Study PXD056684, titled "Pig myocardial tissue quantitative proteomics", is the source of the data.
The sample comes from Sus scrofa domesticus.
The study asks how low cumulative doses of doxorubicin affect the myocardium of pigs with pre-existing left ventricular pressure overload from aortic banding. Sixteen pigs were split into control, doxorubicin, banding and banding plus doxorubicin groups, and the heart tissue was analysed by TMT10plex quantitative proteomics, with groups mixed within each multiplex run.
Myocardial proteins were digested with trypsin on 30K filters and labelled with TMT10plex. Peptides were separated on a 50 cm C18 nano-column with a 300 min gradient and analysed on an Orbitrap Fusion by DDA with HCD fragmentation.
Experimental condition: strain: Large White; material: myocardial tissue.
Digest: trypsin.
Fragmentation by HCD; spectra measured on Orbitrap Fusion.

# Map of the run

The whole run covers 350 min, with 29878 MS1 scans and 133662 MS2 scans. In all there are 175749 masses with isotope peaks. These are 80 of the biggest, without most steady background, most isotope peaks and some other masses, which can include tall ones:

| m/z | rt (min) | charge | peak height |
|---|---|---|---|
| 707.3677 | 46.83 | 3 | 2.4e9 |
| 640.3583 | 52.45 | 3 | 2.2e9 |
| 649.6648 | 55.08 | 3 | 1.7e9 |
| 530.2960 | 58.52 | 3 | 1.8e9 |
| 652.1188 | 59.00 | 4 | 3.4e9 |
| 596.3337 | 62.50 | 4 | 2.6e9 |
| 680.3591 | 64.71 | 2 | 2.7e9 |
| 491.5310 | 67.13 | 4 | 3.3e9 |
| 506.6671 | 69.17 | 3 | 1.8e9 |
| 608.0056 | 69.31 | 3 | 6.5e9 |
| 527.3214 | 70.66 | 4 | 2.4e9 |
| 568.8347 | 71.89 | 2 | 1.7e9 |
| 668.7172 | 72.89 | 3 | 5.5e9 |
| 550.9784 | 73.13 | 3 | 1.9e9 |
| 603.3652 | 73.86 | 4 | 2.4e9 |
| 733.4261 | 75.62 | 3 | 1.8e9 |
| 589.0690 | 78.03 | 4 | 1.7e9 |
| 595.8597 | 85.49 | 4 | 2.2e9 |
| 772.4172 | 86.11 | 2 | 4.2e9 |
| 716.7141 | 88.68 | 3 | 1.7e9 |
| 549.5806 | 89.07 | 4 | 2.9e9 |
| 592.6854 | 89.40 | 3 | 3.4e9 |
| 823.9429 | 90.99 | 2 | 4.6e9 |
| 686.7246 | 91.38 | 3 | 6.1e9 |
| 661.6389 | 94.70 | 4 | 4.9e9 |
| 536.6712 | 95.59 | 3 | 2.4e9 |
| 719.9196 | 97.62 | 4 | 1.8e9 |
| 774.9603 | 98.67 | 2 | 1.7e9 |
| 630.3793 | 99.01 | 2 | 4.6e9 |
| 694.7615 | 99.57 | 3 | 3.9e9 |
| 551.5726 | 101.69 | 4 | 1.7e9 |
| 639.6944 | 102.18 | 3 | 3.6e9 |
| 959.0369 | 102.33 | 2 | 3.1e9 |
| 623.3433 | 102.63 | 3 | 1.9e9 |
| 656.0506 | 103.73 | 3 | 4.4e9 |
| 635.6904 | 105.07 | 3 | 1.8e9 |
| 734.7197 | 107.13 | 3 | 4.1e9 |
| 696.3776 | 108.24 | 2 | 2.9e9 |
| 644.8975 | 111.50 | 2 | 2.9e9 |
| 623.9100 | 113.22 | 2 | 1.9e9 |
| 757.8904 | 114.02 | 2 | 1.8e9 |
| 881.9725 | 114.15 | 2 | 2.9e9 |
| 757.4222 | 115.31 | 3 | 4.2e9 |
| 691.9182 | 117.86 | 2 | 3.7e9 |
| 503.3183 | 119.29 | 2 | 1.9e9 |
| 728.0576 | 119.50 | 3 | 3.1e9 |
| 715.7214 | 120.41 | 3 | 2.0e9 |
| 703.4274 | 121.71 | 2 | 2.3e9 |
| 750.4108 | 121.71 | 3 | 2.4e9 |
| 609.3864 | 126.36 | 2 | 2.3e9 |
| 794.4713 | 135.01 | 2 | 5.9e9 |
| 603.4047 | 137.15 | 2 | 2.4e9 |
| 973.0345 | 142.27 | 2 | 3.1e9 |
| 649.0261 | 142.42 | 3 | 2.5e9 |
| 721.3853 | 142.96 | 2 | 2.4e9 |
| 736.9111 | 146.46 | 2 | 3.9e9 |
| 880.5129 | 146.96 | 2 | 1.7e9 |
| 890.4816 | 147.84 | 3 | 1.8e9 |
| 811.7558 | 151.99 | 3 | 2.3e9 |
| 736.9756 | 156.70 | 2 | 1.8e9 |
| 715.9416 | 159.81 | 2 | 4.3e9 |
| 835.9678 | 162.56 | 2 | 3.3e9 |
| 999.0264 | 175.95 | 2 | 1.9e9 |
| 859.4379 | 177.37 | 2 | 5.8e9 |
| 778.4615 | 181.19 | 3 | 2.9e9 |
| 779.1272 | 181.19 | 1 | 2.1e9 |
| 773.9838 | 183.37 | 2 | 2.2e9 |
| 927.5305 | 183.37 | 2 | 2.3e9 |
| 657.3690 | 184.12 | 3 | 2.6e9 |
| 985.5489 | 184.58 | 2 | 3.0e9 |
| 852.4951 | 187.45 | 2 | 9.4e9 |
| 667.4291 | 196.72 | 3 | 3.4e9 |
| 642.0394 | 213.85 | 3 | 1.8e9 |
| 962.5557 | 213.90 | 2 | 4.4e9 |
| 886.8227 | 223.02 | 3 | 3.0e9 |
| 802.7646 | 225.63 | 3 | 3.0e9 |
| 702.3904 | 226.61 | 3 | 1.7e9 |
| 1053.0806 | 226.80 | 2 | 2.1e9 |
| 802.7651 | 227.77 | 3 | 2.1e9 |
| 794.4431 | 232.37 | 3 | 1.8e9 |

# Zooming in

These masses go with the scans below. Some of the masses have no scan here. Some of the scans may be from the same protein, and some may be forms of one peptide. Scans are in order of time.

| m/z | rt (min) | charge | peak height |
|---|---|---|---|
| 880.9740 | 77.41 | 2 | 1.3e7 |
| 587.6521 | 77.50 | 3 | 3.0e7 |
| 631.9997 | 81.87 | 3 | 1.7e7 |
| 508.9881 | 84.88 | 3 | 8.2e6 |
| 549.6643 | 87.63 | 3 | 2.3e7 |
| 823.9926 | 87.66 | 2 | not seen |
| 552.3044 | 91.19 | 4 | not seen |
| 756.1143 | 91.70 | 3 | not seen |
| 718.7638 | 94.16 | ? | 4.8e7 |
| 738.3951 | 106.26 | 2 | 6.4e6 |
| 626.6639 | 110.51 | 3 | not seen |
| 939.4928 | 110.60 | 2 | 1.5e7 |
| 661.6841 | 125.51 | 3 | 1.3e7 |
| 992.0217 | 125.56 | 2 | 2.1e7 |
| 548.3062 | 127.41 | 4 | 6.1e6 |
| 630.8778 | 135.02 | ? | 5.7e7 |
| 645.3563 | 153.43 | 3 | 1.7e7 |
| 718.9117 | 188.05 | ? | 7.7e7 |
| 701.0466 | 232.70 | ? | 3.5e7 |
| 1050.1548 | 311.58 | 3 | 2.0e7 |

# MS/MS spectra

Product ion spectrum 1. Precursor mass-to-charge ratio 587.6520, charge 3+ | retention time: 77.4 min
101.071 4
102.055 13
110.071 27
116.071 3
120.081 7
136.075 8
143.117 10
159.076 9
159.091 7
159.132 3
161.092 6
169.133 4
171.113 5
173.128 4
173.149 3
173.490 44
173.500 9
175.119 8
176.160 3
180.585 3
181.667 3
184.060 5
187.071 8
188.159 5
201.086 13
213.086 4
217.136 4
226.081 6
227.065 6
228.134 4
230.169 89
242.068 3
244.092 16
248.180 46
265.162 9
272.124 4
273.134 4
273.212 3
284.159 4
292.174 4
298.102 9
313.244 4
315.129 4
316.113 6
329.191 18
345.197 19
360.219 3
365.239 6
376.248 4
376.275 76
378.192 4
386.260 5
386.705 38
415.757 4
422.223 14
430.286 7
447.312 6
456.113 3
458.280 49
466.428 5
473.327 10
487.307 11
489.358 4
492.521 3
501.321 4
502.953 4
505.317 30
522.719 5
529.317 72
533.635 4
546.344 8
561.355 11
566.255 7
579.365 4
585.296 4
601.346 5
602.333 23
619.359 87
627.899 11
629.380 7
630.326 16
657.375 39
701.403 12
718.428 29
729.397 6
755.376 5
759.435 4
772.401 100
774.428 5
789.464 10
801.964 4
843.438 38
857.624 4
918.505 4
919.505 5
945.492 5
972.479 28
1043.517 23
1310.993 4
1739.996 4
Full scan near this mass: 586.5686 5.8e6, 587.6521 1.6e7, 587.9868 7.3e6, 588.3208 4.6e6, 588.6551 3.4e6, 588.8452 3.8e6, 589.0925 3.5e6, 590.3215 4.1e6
Candidates:
  [+229.1629]-DLAQDAEAVNEK[+229.1629] (confident, 99%)
Peak assignments: 376.275 [y1 +K[+229.1629]] | 505.317 [y2 +E] | 619.359 [y3 +N] | 718.428 [y4 +V] | 789.464 [y5 +A] | 918.505 [y6 +E] | 345.197 [b1 +[+229.1629]-D] | 458.280 [b2 +L] | 529.317 [b3 +A] | 657.375 [b4 +Q] | 772.401 [b5 +D] | 843.438 [b6 +A] | 972.479 [b7 +E] | 1043.517 [b8 +A] | 487.307 [y2-H2O] | 601.346 [y3-H2O] | 602.333 [y3-NH3] | 701.403 [y4-NH3] | 755.376 [b5-NH3] | 430.286 [a2] | 501.321 [a3] | 629.380 [a4] | 143.117 [internal-AV-CO] | 159.076 [internal-DA-CO] | 171.113 [internal-AV] | 187.071 [internal-DA] | 201.086 [internal-AE] | 244.092 [internal-QD] | 272.124 [internal-AEA] | 298.102 [internal-DAE-H2O] | 315.129 [internal-AQD] | 316.113 [internal-DAE] | 101.071 [immonium Q] | 102.055 [immonium E] | 230.169 [tag ion]

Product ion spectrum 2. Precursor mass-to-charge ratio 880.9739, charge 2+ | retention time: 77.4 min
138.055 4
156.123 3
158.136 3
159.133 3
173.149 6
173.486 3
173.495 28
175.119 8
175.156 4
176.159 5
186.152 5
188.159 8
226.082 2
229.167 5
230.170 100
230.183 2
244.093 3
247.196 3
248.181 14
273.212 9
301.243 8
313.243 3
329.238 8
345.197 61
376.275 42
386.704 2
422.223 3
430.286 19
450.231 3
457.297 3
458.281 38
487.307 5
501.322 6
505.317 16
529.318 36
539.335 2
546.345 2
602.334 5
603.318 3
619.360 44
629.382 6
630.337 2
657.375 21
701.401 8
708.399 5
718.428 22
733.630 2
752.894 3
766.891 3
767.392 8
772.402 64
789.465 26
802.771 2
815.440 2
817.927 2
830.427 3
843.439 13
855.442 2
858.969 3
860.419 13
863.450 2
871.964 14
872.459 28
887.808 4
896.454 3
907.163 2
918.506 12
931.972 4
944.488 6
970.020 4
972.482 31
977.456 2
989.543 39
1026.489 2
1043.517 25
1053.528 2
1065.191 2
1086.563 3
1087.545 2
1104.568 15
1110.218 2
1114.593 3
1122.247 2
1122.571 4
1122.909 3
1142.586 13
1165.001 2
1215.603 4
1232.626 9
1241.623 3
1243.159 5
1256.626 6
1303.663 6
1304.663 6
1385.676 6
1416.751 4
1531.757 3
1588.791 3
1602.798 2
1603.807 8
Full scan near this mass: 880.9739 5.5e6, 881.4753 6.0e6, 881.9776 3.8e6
The same neutral mass as scan 1, in a different charge state and at about the same time. The peaks in common include scan 1's b7, b8, y1, y2, y3, y4, y5 and y6.
Candidates:
  [+229.1629]-DLAQDAEAVNEK[+229.1629] (confident, 99%)
Peak assignments: 376.275 [y1 +K[+229.1629]] | 505.317 [y2 +E] | 619.360 [y3 +N] | 718.428 [y4 +V] | 789.465 [y5 +A] | 918.506 [y6 +E] | 989.543 [y7 +A] | 1104.568 [y8 +D] | 1232.626 [y9 +Q] | 1303.663 [y10 +A] | 1416.751 [y11 +L] | 345.197 [b1 +[+229.1629]-D] | 458.281 [b2 +L] | 529.318 [b3 +A] | 657.375 [b4 +Q] | 772.402 [b5 +D] | 843.439 [b6 +A] | 972.482 [b7 +E] | 1043.517 [b8 +A] | 1142.586 [b9 +V] | 1256.626 [b10 +N] | 1385.676 [b11 +E] | 487.307 [y2-H2O] | 602.334 [y3-NH3] | 701.401 [y4-NH3] | 1086.563 [y8-H2O] | 1087.545 [y8-NH3] | 1215.603 [y9-NH3] | 1026.489 [b8-NH3] | 430.286 [a2] | 501.322 [a3] | 629.382 [a4] | 815.440 [a6] | 944.488 [a7] | 1114.593 [a9] | 871.964 [precursor-H2O^2] | 872.459 [precursor-NH3^2] | 244.093 [internal-QD] | 230.170 [tag ion] | 1304.663 [y10 isotope]

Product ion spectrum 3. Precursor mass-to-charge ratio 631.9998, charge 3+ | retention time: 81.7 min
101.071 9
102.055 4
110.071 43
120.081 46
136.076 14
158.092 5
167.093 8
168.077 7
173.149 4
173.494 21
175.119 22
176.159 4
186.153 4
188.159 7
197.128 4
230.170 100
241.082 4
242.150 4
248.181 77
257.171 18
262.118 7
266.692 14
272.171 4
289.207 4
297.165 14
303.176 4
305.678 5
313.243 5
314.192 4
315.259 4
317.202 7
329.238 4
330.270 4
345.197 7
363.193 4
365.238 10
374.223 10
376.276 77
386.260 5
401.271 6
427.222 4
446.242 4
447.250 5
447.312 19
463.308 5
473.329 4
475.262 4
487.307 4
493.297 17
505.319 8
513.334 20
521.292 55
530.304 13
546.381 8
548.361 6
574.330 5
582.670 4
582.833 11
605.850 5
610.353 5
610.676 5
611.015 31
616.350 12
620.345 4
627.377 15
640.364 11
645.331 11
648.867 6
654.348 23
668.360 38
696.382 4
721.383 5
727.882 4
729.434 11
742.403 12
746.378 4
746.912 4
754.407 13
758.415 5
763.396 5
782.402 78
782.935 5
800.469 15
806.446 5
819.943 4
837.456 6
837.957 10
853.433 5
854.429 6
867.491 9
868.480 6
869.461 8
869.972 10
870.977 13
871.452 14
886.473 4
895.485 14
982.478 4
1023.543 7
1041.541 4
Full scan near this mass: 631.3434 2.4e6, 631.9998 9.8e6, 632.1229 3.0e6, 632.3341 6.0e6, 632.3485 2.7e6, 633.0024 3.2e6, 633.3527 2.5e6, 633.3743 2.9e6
Candidates:
  [+229.1629]-SGFFNLQEDNHK[+229.1629] (confident, 99%)
Peak assignments: 376.276 [y1 +K[+229.1629]] | 513.334 [y2 +H] | 257.171 [y2^2] | 627.377 [y3 +N] | 314.192 [y3^2] | 742.403 [y4 +D] | 871.452 [y5 +E] | 317.202 [b1 +[+229.1629]-S] | 374.223 [b2 +G] | 521.292 [b3 +F] | 668.360 [b4 +F] | 782.402 [b5 +N] | 895.485 [b6 +L] | 1023.543 [b7 +Q] | 610.353 [y3-NH3] | 305.678 [y3-NH3^2] | 363.193 [y4-NH3^2] | 853.433 [y5-H2O] | 427.222 [y5-H2O^2] | 982.478 [y6-NH3] | 289.207 [a1] | 493.297 [a3] | 640.364 [a4] | 754.407 [a5] | 867.491 [a6] | 242.150 [internal-LQ] | 262.118 [internal-FN] | 101.071 [immonium Q] | 102.055 [immonium E] | 110.071 [immonium H] | 120.081 [immonium F] | 230.170 [tag ion] | 854.429 [y5-H2O isotope]

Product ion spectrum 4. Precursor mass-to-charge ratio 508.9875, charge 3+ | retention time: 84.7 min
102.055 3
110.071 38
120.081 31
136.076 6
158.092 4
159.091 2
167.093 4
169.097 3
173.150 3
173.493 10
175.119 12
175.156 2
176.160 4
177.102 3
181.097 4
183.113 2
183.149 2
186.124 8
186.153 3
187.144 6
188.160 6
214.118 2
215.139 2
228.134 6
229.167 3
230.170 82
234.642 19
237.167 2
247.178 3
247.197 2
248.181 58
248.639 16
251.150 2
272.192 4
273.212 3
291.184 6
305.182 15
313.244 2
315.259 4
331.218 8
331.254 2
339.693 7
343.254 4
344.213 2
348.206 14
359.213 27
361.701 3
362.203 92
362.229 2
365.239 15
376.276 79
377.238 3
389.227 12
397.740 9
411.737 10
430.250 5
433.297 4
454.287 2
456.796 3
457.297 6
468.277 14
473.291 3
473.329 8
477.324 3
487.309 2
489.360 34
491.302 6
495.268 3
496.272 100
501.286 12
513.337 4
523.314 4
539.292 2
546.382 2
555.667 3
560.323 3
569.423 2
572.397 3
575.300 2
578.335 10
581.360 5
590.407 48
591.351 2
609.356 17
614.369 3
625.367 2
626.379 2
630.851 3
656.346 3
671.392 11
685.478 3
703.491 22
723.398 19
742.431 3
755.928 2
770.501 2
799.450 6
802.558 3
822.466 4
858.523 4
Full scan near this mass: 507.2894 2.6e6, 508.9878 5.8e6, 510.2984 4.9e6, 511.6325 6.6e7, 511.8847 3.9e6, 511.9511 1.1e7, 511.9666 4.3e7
Candidates:
  [+229.1629]-EHINVLTLK[+229.1629] (confident, 99%)
Peak assignments: 376.276 [y1 +K[+229.1629]] | 489.360 [y2 +L] | 590.407 [y3 +T] | 703.491 [y4 +L] | 802.558 [y5 +V] | 359.213 [b1 +[+229.1629]-E] | 496.272 [b2 +H] | 248.639 [b2^2] | 609.356 [b3 +I] | 305.182 [b3^2] | 723.398 [b4 +N] | 362.203 [b4^2] | 822.466 [b5 +V] | 411.737 [b5^2] | 468.277 [b6^2 +L] | 572.397 [y3-H2O] | 685.478 [y4-H2O] | 591.351 [b3-H2O] | 331.218 [a1] | 581.360 [a3] | 186.124 [internal-NV-CO] | 187.144 [internal-LT-CO] | 214.118 [internal-NV] | 215.139 [internal-LT] | 228.134 [internal-IN] | 251.150 [internal-HI] | 102.055 [immonium E] | 110.071 [immonium H] | 230.170 [tag ion]

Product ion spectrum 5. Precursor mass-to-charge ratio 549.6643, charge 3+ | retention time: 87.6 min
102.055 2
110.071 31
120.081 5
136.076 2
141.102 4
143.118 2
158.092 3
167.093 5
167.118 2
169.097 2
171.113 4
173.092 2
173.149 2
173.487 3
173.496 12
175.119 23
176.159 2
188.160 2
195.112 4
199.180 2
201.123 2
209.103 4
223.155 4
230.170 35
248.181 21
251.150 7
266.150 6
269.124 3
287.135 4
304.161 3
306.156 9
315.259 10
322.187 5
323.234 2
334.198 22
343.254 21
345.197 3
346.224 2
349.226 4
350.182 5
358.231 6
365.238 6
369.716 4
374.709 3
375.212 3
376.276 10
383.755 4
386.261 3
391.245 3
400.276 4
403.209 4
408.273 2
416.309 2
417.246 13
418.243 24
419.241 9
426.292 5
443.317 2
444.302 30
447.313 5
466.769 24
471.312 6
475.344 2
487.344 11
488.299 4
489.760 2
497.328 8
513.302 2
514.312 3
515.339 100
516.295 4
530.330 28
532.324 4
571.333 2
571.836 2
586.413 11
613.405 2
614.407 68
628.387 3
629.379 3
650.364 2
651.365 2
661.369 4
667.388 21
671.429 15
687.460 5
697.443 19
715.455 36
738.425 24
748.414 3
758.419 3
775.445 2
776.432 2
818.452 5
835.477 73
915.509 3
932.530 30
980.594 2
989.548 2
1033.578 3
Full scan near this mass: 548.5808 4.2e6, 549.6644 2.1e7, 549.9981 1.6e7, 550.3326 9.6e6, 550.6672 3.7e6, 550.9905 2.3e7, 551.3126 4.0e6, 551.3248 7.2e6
Candidates:
  [+229.1629]-ITAVTPPAHLIER (confident, 99%)
Peak assignments: 175.119 [y1 +R] | 304.161 [y2 +E] | 417.246 [y3 +I] | 530.330 [y4 +L] | 667.388 [y5 +H] | 334.198 [y5^2] | 738.425 [y6 +A] | 369.716 [y6^2] | 835.477 [y7 +P] | 418.243 [y7^2] | 932.530 [y8 +P] | 466.769 [y8^2] | 1033.578 [y9 +T] | 343.254 [b1 +[+229.1629]-I] | 444.302 [b2 +T] | 515.339 [b3 +A] | 614.407 [b4 +V] | 715.455 [b5 +T] | 980.594 [b8 +PPA] | 158.092 [y1-NH3] | 287.135 [y2-NH3] | 513.302 [y4-NH3] | 650.364 [y5-NH3] | 818.452 [y7-NH3] | 915.509 [y8-NH3] | 426.292 [b2-H2O] | 497.328 [b3-H2O] | 697.443 [b5-H2O] | 315.259 [a1] | 416.309 [a2] | 487.344 [a3] | 586.413 [a4] | 687.460 [a5] | 141.102 [internal-PA-CO] | 143.118 [internal-AV-CO] | 167.118 [internal-PP-CO] | 169.097 [internal-PA] | 171.113 [internal-AV] | 173.092 [internal-TA] | 195.112 [internal-PP] | 201.123 [internal-VT] | 209.103 [internal-AH] | 223.155 [internal-HL-CO] | 251.150 [internal-HL] | 266.150 [internal-PPA] | 306.156 [internal-PAH] | 322.187 [internal-AHL] | 403.209 [internal-PPAH] | 419.241 [internal-PAHL] | 516.295 [internal-PPAHL] | 532.324 [internal-PAHLI] | 629.379 [internal-PPAHLI] | 661.369 [internal-PAHLIE] | 102.055 [immonium E] | 110.071 [immonium H] | 230.170 [tag ion]

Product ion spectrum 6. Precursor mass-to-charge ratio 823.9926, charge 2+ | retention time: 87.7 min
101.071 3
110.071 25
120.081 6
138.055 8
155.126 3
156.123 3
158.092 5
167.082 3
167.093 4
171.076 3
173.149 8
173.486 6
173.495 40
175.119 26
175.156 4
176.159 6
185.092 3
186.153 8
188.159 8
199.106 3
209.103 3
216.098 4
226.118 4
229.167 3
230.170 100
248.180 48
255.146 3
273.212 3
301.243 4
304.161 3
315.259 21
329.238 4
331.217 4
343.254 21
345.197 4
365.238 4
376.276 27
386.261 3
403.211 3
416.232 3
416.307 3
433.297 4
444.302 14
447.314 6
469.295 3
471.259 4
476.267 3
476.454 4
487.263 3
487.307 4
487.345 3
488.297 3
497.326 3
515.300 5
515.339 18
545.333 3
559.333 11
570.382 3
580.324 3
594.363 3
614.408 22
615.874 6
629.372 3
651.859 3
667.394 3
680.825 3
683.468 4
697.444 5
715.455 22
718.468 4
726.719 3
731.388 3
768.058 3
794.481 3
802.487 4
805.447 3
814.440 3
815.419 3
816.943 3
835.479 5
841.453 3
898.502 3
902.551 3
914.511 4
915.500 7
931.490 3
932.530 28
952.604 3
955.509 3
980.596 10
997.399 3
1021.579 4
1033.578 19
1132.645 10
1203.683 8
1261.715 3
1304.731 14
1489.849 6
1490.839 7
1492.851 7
Same neutral mass as scan 5, at another charge and at about the same time. Recurring here: that scan's b5, b8, y1, y2, y5, y7, y8 and y9.
Candidates:
  [+229.1629]-ITAVTPPAHLIER (confident, 99%)
Peak assignments: 175.119 [y1 +R] | 304.161 [y2 +E] | 667.394 [y5 +HLI] | 835.479 [y7 +PA] | 932.530 [y8 +P] | 1033.578 [y9 +T] | 1132.645 [y10 +V] | 1203.683 [y11 +A] | 1304.731 [y12 +T] | 343.254 [b1 +[+229.1629]-I] | 444.302 [b2 +T] | 515.339 [b3 +A] | 614.408 [b4 +V] | 715.455 [b5 +T] | 980.596 [b8 +PPA] | 559.333 [b9^2 +H] | 615.874 [b10^2 +L] | 158.092 [y1-NH3] | 914.511 [y8-H2O] | 915.500 [y8-NH3] | 497.326 [b3-H2O] | 697.444 [b5-H2O] | 315.259 [a1] | 416.307 [a2] | 487.345 [a3] | 952.604 [a8] | 403.211 [internal-PPAH] | 629.372 [internal-PPAHLI] | 110.071 [immonium H] | 230.170 [tag ion]

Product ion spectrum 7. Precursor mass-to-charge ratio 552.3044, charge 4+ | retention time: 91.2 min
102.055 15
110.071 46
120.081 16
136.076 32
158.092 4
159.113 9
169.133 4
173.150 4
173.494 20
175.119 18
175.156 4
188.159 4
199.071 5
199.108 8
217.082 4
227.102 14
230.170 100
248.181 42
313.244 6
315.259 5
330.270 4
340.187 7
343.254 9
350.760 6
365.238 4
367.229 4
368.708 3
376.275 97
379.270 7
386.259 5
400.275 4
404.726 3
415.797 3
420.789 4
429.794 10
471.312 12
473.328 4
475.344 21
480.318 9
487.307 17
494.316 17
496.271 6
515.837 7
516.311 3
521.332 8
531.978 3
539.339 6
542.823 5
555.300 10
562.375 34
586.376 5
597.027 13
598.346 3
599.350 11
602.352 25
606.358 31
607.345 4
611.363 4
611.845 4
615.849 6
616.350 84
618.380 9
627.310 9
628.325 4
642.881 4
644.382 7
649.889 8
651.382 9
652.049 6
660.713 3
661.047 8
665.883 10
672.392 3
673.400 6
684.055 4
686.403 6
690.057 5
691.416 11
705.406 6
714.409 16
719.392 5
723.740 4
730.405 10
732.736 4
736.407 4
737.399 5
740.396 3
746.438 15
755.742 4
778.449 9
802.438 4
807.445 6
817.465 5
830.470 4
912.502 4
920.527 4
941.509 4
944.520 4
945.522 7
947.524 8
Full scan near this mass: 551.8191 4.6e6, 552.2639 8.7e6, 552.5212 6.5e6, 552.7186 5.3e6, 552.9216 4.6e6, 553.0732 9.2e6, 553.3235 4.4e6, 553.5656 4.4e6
Candidates:
  [+229.1629]-GIAFQHPEIIAHM[+15.9949]ELVR (probable, 90%)
Peak assignments: 175.119 [y1 +R] | 516.311 [y4 +ELV] | 400.275 [b2 +[+229.1629]-GI] | 471.312 [b3 +A] | 618.380 [b4 +F] | 746.438 [b5 +Q] | 555.300 [b8^2 +HPE] | 611.845 [b9^2 +I] | 158.092 [y1-NH3] | 599.350 [y5-CH4SO] | 736.407 [y6-CH4SO] | 807.445 [y7-CH4SO] | 920.527 [y8-CH4SO] | 102.055 [immonium E] | 110.071 [immonium H] | 120.081 [immonium F] | 230.170 [tag ion]

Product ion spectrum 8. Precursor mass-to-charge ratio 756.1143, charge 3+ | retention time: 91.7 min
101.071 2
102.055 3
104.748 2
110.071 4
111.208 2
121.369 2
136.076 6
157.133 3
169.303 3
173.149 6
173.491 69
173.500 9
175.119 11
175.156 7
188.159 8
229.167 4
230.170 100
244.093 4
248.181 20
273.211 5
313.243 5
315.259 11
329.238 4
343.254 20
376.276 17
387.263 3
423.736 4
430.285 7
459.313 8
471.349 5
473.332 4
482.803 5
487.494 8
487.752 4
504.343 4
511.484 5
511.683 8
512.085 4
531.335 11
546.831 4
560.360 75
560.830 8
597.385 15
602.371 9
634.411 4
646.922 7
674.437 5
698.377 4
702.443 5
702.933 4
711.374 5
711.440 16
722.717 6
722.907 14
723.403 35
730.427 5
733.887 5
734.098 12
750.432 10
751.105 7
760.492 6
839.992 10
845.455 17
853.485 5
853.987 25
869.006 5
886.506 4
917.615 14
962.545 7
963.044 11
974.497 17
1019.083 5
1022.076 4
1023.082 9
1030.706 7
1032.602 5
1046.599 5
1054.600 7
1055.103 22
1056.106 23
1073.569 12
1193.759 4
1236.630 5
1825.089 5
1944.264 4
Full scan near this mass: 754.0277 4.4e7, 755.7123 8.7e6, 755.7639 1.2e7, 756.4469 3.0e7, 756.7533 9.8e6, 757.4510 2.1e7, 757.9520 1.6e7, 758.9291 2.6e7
Candidates:
  [+229.1629]-ISTAQDEVYLK[+229.1629]PSK[+229.1629] (confident, 99%)
Peak assignments: 376.276 [y1 +K[+229.1629]] | 560.360 [y3 +PS] | 917.615 [y4 +K[+229.1629]] | 459.313 [y4^2] | 1030.706 [y5 +L] | 1193.759 [y6 +Y] | 597.385 [y6^2] | 646.922 [y7^2 +V] | 711.440 [y8^2 +E] | 962.545 [y13^2] | 343.254 [b1 +[+229.1629]-I] | 430.285 [b2 +S] | 531.335 [b3 +T] | 602.371 [b4 +A] | 730.427 [b5 +Q] | 845.455 [b6 +D] | 974.497 [b7 +E] | 1073.569 [b8 +V] | 1236.630 [b9 +Y] | 853.987 [b11^2 +LK[+229.1629]] | 702.443 [y8-H2O^2] | 702.933 [y8-NH3^2] | 315.259 [a1] | 750.432 [precursor-NH3^3] | 634.411 [internal-YLK[+229.1629]] | 101.071 [immonium Q] | 102.055 [immonium E] | 136.076 [immonium Y] | 230.170 [tag ion] | 963.044 [y13^2 isotope]

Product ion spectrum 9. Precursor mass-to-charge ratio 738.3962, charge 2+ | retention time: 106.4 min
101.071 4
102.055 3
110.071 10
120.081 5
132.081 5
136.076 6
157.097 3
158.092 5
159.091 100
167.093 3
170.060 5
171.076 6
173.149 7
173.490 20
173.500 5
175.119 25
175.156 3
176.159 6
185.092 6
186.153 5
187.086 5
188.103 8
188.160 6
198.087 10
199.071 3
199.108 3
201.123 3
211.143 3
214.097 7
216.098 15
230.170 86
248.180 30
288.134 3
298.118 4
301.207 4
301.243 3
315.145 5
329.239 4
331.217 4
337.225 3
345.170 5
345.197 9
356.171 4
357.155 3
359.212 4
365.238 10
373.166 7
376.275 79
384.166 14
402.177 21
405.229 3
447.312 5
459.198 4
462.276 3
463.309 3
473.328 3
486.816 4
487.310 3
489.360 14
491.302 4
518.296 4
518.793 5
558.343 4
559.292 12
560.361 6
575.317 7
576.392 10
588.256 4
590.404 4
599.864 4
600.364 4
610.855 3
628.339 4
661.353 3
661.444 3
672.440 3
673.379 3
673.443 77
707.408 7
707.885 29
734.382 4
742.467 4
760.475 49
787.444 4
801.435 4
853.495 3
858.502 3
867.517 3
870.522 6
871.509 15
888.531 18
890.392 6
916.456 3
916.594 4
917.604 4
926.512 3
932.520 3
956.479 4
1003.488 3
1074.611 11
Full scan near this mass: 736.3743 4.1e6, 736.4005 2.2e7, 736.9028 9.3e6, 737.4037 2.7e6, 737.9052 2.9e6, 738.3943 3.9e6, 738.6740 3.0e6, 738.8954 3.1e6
Candidates:
  NTWWQSPSIK[+229.1629] (confident, 99%)
Peak assignments: 376.275 [y1 +K[+229.1629]] | 489.360 [y2 +I] | 576.392 [y3 +S] | 673.443 [y4 +P] | 760.475 [y5 +S] | 888.531 [y6 +Q] | 1074.611 [y7 +W] | 216.098 [b2 +NT] | 402.177 [b3 +W] | 588.256 [b4 +W] | 742.467 [y5-H2O] | 870.522 [y6-H2O] | 871.509 [y6-NH3] | 198.087 [b2-H2O] | 199.071 [b2-NH3] | 384.166 [b3-H2O] | 188.103 [a2] | 157.097 [internal-SP-CO] | 185.092 [internal-SP] | 201.123 [internal-SI] | 288.134 [internal-TW] | 315.145 [internal-WQ] | 345.170 [internal-WW-CO] | 373.166 [internal-WW] | 101.071 [immonium Q] | 159.091 [immonium W] | 230.170 [tag ion]

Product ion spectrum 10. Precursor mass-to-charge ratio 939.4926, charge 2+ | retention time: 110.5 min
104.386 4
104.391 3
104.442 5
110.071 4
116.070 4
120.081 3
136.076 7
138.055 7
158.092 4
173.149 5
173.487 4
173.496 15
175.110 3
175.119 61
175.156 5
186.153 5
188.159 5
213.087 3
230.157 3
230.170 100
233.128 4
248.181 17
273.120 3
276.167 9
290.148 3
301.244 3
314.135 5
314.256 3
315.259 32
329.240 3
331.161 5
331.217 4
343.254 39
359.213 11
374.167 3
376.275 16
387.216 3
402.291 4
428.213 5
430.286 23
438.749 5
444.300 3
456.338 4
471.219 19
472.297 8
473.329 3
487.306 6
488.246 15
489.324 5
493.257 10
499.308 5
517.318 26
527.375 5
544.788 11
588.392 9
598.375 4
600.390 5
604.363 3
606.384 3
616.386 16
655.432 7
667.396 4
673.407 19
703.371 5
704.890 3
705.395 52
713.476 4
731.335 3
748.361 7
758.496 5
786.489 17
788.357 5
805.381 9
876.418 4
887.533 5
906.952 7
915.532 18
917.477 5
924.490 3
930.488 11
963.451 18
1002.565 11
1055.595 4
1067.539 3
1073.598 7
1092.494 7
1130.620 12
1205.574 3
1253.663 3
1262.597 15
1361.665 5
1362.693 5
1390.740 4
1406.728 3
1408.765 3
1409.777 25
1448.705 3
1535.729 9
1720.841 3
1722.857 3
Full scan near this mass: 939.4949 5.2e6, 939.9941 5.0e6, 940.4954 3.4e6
Candidates:
  [+229.1629]-LSSVGLESAGPYPTDR (confident, 99%)
Peak assignments: 175.119 [y1 +R] | 290.148 [y2 +D] | 488.246 [y4 +PT] | 748.361 [y6 +PY] | 805.381 [y7 +G] | 876.418 [y8 +A] | 963.451 [y9 +S] | 1092.494 [y10 +E] | 1205.574 [y11 +L] | 1262.597 [y12 +G] | 1361.665 [y13 +V] | 1448.705 [y14 +S] | 1535.729 [y15 +S] | 343.254 [b1 +[+229.1629]-L] | 430.286 [b2 +S] | 517.318 [b3 +S] | 616.386 [b4 +V] | 673.407 [b5 +G] | 786.489 [b6 +L] | 915.532 [b7 +E] | 1002.565 [b8 +S] | 1073.598 [b9 +A] | 1130.620 [b10 +G] | 1390.740 [b12 +PY] | 158.092 [y1-NH3] | 273.120 [y2-NH3] | 374.167 [y3-NH3] | 471.219 [y4-NH3] | 731.335 [y6-NH3] | 788.357 [y7-NH3] | 499.308 [b3-H2O] | 598.375 [b4-H2O] | 1055.595 [b9-H2O] | 315.259 [a1] | 402.291 [a2] | 489.324 [a3] | 588.392 [a4] | 758.496 [a6] | 887.533 [a7] | 930.488 [precursor-H2O^2] | 314.135 [internal-PTD] | 331.161 [internal-SSVG] | 136.076 [immonium Y] | 230.170 [tag ion]

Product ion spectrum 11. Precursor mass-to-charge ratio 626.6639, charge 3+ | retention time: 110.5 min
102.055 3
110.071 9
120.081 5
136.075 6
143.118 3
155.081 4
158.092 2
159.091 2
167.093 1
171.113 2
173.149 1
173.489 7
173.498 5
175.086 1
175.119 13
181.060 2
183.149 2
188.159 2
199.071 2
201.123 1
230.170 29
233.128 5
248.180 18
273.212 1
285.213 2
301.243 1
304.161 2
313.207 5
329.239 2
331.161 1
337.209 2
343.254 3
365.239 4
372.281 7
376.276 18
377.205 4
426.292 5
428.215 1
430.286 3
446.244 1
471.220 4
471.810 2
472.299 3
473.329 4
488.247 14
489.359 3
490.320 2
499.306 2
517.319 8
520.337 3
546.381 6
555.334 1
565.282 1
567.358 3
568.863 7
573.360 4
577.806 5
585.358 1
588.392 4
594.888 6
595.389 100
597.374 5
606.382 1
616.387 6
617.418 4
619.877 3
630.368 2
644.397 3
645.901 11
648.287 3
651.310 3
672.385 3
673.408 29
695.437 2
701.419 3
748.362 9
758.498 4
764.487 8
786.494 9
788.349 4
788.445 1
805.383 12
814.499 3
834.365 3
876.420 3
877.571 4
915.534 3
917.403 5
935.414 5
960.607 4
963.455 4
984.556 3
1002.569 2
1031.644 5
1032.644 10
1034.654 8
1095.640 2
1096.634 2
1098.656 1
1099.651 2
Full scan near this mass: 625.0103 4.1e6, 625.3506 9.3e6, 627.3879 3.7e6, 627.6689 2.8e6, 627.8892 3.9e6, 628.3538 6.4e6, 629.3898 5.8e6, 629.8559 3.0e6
The same neutral mass as scan 10, at another charge and at about the same time. The peaks in common include that scan's b7, b8, y1, y4, y6, y7, y8 and y9.
Candidates:
  [+229.1629]-LSSVGLESAGPYPTDR (confident, 99%)
Peak assignments: 175.119 [y1 +R] | 488.247 [y4 +PTD] | 651.310 [y5 +Y] | 748.362 [y6 +P] | 805.383 [y7 +G] | 876.420 [y8 +A] | 963.455 [y9 +S] | 343.254 [b1 +[+229.1629]-L] | 430.286 [b2 +S] | 517.319 [b3 +S] | 616.387 [b4 +V] | 673.408 [b5 +G] | 786.494 [b6 +L] | 915.534 [b7 +E] | 1002.569 [b8 +S] | 158.092 [y1-NH3] | 471.220 [y4-NH3] | 499.306 [b3-H2O] | 984.556 [b8-H2O] | 588.392 [a4] | 758.498 [a6] | 331.161 [internal-SSVG] | 102.055 [immonium E] | 136.075 [immonium Y] | 230.170 [tag ion]

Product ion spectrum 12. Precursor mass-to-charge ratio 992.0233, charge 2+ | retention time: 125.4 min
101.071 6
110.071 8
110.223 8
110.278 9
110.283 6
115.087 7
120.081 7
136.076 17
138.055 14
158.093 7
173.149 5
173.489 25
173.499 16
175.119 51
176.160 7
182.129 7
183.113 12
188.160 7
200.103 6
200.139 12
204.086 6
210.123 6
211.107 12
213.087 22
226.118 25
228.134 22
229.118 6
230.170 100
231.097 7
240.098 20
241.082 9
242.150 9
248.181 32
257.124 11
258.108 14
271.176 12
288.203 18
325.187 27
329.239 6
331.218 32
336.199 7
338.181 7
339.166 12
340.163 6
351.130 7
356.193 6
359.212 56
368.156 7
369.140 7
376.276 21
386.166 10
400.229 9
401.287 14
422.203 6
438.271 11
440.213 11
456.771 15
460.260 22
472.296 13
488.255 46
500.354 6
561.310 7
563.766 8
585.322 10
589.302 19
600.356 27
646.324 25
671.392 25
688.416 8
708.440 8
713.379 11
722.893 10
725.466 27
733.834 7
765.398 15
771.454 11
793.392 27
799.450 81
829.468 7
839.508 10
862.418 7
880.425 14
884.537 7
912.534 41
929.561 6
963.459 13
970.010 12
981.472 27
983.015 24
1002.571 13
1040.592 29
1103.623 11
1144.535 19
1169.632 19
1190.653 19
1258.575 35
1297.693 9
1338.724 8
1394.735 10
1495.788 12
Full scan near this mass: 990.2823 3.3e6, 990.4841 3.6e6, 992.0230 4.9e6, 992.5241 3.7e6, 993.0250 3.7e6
Candidates:
  [+229.1629]-EETGFSTYNPQVIIR (confident, 99%)
Peak assignments: 175.119 [y1 +R] | 288.203 [y2 +I] | 401.287 [y3 +I] | 500.354 [y4 +V] | 725.466 [y6 +PQ] | 839.508 [y7 +N] | 1002.571 [y8 +Y] | 1103.623 [y9 +T] | 1190.653 [y10 +S] | 1394.735 [y12 +GF] | 1495.788 [y13 +T] | 359.212 [b1 +[+229.1629]-E] | 488.255 [b2 +E] | 589.302 [b3 +T] | 646.324 [b4 +G] | 793.392 [b5 +F] | 880.425 [b6 +S] | 981.472 [b7 +T] | 1144.535 [b8 +Y] | 1258.575 [b9 +N] | 158.093 [y1-NH3] | 271.176 [y2-NH3] | 708.440 [y6-NH3] | 862.418 [b6-H2O] | 963.459 [b7-H2O] | 331.218 [a1] | 460.260 [a2] | 561.310 [a3] | 765.398 [a5] | 983.015 [precursor-H2O^2] | 325.187 [internal-PQV] | 340.163 [internal-NPQ] | 438.271 [internal-PQVI] | 101.071 [immonium Q] | 120.081 [immonium F] | 136.076 [immonium Y] | 230.170 [tag ion]

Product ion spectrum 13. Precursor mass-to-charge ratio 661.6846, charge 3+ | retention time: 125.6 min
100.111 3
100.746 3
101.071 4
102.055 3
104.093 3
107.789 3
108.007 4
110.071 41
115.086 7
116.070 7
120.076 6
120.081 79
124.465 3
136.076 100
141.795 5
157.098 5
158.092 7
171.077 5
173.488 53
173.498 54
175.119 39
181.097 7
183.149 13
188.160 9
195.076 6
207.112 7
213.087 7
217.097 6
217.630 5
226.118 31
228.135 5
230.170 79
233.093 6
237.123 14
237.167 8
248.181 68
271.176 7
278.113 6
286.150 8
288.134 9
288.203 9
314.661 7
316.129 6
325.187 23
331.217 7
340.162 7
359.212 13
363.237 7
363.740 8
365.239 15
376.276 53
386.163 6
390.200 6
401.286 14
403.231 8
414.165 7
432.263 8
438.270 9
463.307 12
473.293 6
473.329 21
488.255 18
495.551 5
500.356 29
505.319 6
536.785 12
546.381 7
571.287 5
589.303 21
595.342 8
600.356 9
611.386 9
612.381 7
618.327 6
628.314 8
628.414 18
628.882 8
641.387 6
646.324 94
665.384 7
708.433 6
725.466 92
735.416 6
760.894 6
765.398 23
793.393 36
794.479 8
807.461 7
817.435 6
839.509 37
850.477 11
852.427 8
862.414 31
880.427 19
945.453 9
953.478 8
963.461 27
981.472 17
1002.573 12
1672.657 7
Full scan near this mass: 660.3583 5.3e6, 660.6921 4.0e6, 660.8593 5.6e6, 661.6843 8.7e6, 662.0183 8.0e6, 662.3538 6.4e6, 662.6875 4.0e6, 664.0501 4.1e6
Same neutral mass as scan 12, in a different charge state and at about the same time. Recurring here: that scan's b7, y1, y2, y3, y4, y6, y7 and y8.
Candidates:
  [+229.1629]-EETGFSTYNPQVIIR (confident, 99%)
Peak assignments: 175.119 [y1 +R] | 288.203 [y2 +I] | 401.286 [y3 +I] | 500.356 [y4 +V] | 628.414 [y5 +Q] | 725.466 [y6 +P] | 363.237 [y6^2] | 839.509 [y7 +N] | 1002.573 [y8 +Y] | 359.212 [b1 +[+229.1629]-E] | 488.255 [b2 +E] | 589.303 [b3 +T] | 646.324 [b4 +G] | 793.393 [b5 +F] | 880.427 [b6 +S] | 981.472 [b7 +T] | 158.092 [y1-NH3] | 271.176 [y2-NH3] | 611.386 [y5-NH3] | 708.433 [y6-NH3] | 571.287 [b3-H2O] | 628.314 [b4-H2O] | 862.414 [b6-H2O] | 963.461 [b7-H2O] | 331.217 [a1] | 618.327 [a4] | 765.398 [a5] | 852.427 [a6] | 953.478 [a7] | 226.118 [internal-PQ] | 228.135 [internal-QV] | 278.113 [internal-YN] | 325.187 [internal-PQV] | 340.162 [internal-NPQ] | 438.270 [internal-PQVI] | 101.071 [immonium Q] | 102.055 [immonium E] | 120.081 [immonium F] | 136.076 [immonium Y] | 230.170 [tag ion]

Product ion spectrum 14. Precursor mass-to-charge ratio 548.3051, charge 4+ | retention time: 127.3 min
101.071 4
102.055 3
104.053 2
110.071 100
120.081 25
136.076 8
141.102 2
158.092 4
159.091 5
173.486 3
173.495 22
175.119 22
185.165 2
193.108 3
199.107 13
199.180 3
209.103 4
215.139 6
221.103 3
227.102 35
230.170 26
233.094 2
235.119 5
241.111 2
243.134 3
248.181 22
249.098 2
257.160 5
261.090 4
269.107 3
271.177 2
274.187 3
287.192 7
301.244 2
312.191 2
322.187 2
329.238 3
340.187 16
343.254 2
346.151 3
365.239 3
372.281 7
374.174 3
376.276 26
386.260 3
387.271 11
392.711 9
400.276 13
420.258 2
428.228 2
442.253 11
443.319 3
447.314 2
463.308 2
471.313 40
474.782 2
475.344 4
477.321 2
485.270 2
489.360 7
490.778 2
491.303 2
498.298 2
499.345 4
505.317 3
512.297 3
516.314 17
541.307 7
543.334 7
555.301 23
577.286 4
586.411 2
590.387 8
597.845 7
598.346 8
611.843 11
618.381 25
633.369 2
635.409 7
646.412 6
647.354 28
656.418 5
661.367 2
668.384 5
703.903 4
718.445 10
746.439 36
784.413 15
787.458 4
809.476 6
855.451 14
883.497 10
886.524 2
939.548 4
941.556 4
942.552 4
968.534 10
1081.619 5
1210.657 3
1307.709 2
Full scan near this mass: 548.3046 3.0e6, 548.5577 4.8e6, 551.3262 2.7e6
Compared with scan 7, the neutral mass is about 16.00 Da lighter. Recurring here: scan 7's b2, b3, b4, b5, b8^2, b9^2, y1 and y4.
Candidates:
  [+229.1629]-GIAFQHPEIIAHMELVR (confident, 99%)
Peak assignments: 175.119 [y1 +R] | 274.187 [y2 +V] | 387.271 [y3 +L] | 516.314 [y4 +E] | 647.354 [y5 +M] | 784.413 [y6 +H] | 392.711 [y6^2] | 855.451 [y7 +A] | 428.228 [y7^2] | 968.534 [y8 +I] | 1081.619 [y9 +I] | 541.307 [y9^2] | 1210.657 [y10 +E] | 1307.709 [y11 +P] | 287.192 [b1 +[+229.1629]-G] | 400.276 [b2 +I] | 471.313 [b3 +A] | 618.381 [b4 +F] | 746.439 [b5 +Q] | 883.497 [b6 +H] | 442.253 [b6^2] | 490.778 [b7^2 +P] | 555.301 [b8^2 +E] | 611.843 [b9^2 +I] | 668.384 [b10^2 +I] | 703.903 [b11^2 +A] | 158.092 [y1-NH3] | 257.160 [y2-NH3] | 498.298 [y4-H2O] | 372.281 [a2] | 443.319 [a3] | 590.387 [a4] | 718.445 [a5] | 199.107 [internal-PE-CO] | 209.103 [internal-AH] | 215.139 [internal-EI-CO] | 227.102 [internal-PE] | 233.094 [internal-ME-CO] | 235.119 [internal-HP] | 241.111 [internal-HM-CO] | 243.134 [internal-EI] | 261.090 [internal-ME] | 269.107 [internal-HM] | 322.187 [internal-IAH] | 340.187 [internal-PEI] | 374.174 [internal-MEL] | 661.367 [internal-PEIIAH] | 101.071 [immonium Q] | 102.055 [immonium E] | 104.053 [immonium M] | 110.071 [immonium H] | 120.081 [immonium F] | 230.170 [tag ion]

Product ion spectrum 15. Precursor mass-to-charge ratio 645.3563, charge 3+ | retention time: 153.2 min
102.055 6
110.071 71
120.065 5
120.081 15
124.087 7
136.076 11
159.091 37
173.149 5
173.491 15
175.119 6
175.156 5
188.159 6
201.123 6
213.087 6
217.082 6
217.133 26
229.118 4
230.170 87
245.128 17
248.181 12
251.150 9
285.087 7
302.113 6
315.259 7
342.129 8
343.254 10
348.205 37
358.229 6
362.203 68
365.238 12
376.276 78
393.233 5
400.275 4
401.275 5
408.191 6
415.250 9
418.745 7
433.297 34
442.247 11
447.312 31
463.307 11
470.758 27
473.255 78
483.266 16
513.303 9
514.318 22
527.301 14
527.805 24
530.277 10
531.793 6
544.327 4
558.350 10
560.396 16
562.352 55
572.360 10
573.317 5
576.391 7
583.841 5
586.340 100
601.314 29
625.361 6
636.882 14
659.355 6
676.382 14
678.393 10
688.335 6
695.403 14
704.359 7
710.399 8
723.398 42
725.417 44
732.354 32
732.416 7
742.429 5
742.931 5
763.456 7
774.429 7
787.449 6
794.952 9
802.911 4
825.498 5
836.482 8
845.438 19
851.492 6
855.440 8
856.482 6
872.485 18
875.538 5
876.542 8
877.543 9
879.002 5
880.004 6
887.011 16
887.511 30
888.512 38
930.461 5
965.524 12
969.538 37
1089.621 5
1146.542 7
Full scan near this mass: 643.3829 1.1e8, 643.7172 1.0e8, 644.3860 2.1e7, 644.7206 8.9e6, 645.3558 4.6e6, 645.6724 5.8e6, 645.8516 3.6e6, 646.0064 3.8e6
Candidates:
  [+229.1629]-QDLHLEPFYWK[+229.1629] (confident, 99%)
Peak assignments: 376.276 [y1 +K[+229.1629]] | 562.352 [y2 +W] | 725.417 [y3 +Y] | 872.485 [y4 +F] | 969.538 [y5 +P] | 358.229 [b1 +[+229.1629]-Q] | 473.255 [b2 +D] | 586.340 [b3 +L] | 723.398 [b4 +H] | 362.203 [b4^2] | 836.482 [b5 +L] | 418.745 [b5^2] | 965.524 [b6 +E] | 483.266 [b6^2] | 531.793 [b7^2 +P] | 558.350 [a3] | 695.403 [a4] | 201.123 [internal-DL-CO] | 217.133 [internal-PF-CO] | 229.118 [internal-DL] | 245.128 [internal-PF] | 251.150 [internal-LH] | 408.191 [internal-PFY] | 102.055 [immonium E] | 110.071 [immonium H] | 120.081 [immonium F] | 136.076 [immonium Y] | 159.091 [immonium W] | 230.170 [tag ion]
Likely co-fragmented peptide: [+229.1629]-DGQAMLWDLNEGK[+229.1629]/3 at m/z 645.67, with 433.297 [y2] | 530.277 [b3] | 601.314 [b4] | 676.382 [y4] | 732.354 [b5] | 845.438 [b6] | 1146.542 [b8]

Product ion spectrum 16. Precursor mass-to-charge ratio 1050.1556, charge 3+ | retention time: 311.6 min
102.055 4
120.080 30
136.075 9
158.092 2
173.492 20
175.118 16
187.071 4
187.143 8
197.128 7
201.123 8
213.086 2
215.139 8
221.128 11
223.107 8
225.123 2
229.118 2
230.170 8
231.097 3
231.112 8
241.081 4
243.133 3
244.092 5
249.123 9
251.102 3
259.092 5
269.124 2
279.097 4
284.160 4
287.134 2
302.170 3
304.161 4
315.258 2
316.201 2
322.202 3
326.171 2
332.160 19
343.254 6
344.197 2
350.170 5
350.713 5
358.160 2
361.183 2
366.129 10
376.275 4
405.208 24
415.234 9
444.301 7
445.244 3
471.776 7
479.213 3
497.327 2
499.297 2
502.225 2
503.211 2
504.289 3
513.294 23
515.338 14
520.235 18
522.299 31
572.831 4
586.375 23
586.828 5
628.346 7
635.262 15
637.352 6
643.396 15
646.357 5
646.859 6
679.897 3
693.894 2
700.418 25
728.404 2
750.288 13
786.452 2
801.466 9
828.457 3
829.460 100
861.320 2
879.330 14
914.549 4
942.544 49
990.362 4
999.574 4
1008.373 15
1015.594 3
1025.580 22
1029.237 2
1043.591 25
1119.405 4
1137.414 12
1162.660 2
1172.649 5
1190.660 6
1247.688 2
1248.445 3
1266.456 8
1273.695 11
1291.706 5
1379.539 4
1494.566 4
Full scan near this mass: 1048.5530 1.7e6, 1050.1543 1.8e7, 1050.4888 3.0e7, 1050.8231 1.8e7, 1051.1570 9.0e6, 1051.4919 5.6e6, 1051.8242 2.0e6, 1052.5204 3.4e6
Candidates:
  [+229.1629]-LTAAGGELTFTISYDLEEEEDDDTER (confident, 99%)
Peak assignments: 175.118 [y1 +R] | 304.161 [y2 +E] | 405.208 [y3 +T] | 520.235 [y4 +D] | 635.262 [y5 +D] | 750.288 [y6 +D] | 879.330 [y7 +E] | 1008.373 [y8 +E] | 1137.414 [y9 +E] | 1266.456 [y10 +E] | 1379.539 [y11 +L] | 1494.566 [y12 +D] | 343.254 [b1 +[+229.1629]-L] | 444.301 [b2 +T] | 515.338 [b3 +A] | 586.375 [b4 +A] | 643.396 [b5 +G] | 700.418 [b6 +G] | 829.460 [b7 +E] | 942.544 [b8 +L] | 1043.591 [b9 +T] | 1190.660 [b10 +F] | 1291.706 [b11 +T] | 158.092 [y1-NH3] | 287.134 [y2-NH3] | 502.225 [y4-H2O] | 503.211 [y4-NH3] | 861.320 [y7-H2O] | 990.362 [y8-H2O] | 1119.405 [y9-H2O] | 1248.445 [y10-H2O] | 497.327 [b3-H2O] | 1025.580 [b9-H2O] | 1172.649 [b10-H2O] | 1273.695 [b11-H2O] | 315.258 [a1] | 801.466 [a7] | 914.549 [a8] | 1015.594 [a9] | 1162.660 [a10] | 187.071 [internal-GE] | 187.143 [internal-LT-CO] | 197.128 [internal-LT-H2O] | 201.123 [internal-IS] | 213.086 [internal-TE-H2O] | 215.139 [internal-LT] | 221.128 [internal-TF-CO] | 223.107 [internal-SY-CO] | 225.123 [internal-EL-H2O] | 229.118 [internal-DL] | 231.097 [internal-TE] | 231.112 [internal-TF-H2O] | 241.081 [internal-EE-H2O] | 243.133 [internal-EL] | 244.092 [internal-GGE] | 249.123 [internal-TF] | 251.102 [internal-SY] | 259.092 [internal-EE] | 279.097 [internal-YD] | 284.160 [internal-TIS-H2O] | 302.170 [internal-TIS] | 332.160 [internal-TFT-H2O] | 350.170 [internal-TFT] | 358.160 [internal-DLE] | 366.129 [internal-SYD] | 479.213 [internal-ISYD] | 102.055 [immonium E] | 120.080 [immonium F] | 136.075 [immonium Y] | 230.170 [tag ion]

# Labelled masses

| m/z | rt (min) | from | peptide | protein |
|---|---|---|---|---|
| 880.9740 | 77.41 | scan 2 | [+229.1629]-DLAQDAEAVNEK[+229.1629] | a variant or close relative of Laminin subunit alpha-2 (A0A8D1EP26) |
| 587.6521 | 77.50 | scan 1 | [+229.1629]-DLAQDAEAVNEK[+229.1629] | a variant or close relative of Laminin subunit alpha-2 (A0A8D1EP26) |
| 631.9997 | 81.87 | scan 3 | [+229.1629]-SGFFNLQEDNHK[+229.1629] | Laminin subunit alpha-2 (A0A8D1EP26) |
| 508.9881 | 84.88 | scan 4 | [+229.1629]-EHINVLTLK[+229.1629] | Laminin subunit alpha-2 (A0A8D1EP26) |
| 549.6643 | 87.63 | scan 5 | [+229.1629]-ITAVTPPAHLIER | Laminin subunit alpha-2 (A0A8D1EP26) |
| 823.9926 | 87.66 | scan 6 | [+229.1629]-ITAVTPPAHLIER | Laminin subunit alpha-2 (A0A8D1EP26) |
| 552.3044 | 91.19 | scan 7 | [+229.1629]-GIAFQHPEIIAHM[+15.9949]ELVR | Laminin subunit alpha-2 (A0A8D1EP26) |
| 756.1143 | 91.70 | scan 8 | [+229.1629]-ISTAQDEVYLK[+229.1629]PSK[+229.1629] | Laminin subunit alpha-2 (A0A8D1EP26) |
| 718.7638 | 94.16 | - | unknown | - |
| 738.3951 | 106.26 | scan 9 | NTWWQSPSIK[+229.1629] | Laminin subunit alpha-2 (A0A8D1EP26) |
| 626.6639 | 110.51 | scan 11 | [+229.1629]-LSSVGLESAGPYPTDR | Laminin subunit alpha-2 (A0A8D1EP26) |
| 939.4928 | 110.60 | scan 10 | [+229.1629]-LSSVGLESAGPYPTDR | Laminin subunit alpha-2 (A0A8D1EP26) |
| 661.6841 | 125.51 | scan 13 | [+229.1629]-EETGFSTYNPQVIIR | Laminin subunit alpha-2 (A0A8D1EP26) |
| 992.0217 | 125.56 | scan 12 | [+229.1629]-EETGFSTYNPQVIIR | Laminin subunit alpha-2 (A0A8D1EP26) |
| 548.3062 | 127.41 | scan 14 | [+229.1629]-GIAFQHPEIIAHMELVR | Laminin subunit alpha-2 (A0A8D1EP26) |
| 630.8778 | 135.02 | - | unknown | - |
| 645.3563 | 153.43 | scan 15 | [+229.1629]-QDLHLEPFYWK[+229.1629] | Laminin subunit alpha-2 (A0A8D1EP26) |
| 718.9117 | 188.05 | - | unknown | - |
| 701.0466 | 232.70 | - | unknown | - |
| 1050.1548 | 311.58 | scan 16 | [+229.1629]-LTAAGGELTFTISYDLEEEEDDDTER | Laminin subunit alpha-2 (A0A8D1EP26) |

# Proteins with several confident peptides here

- Scans 1, 2, 3, 4, 5, 6, 7, 8, 9, 10, 11, 12, 13, 14, 15 and 16: 11 peptides of Laminin subunit alpha-2 (A0A8D1EP26) or of its close relatives.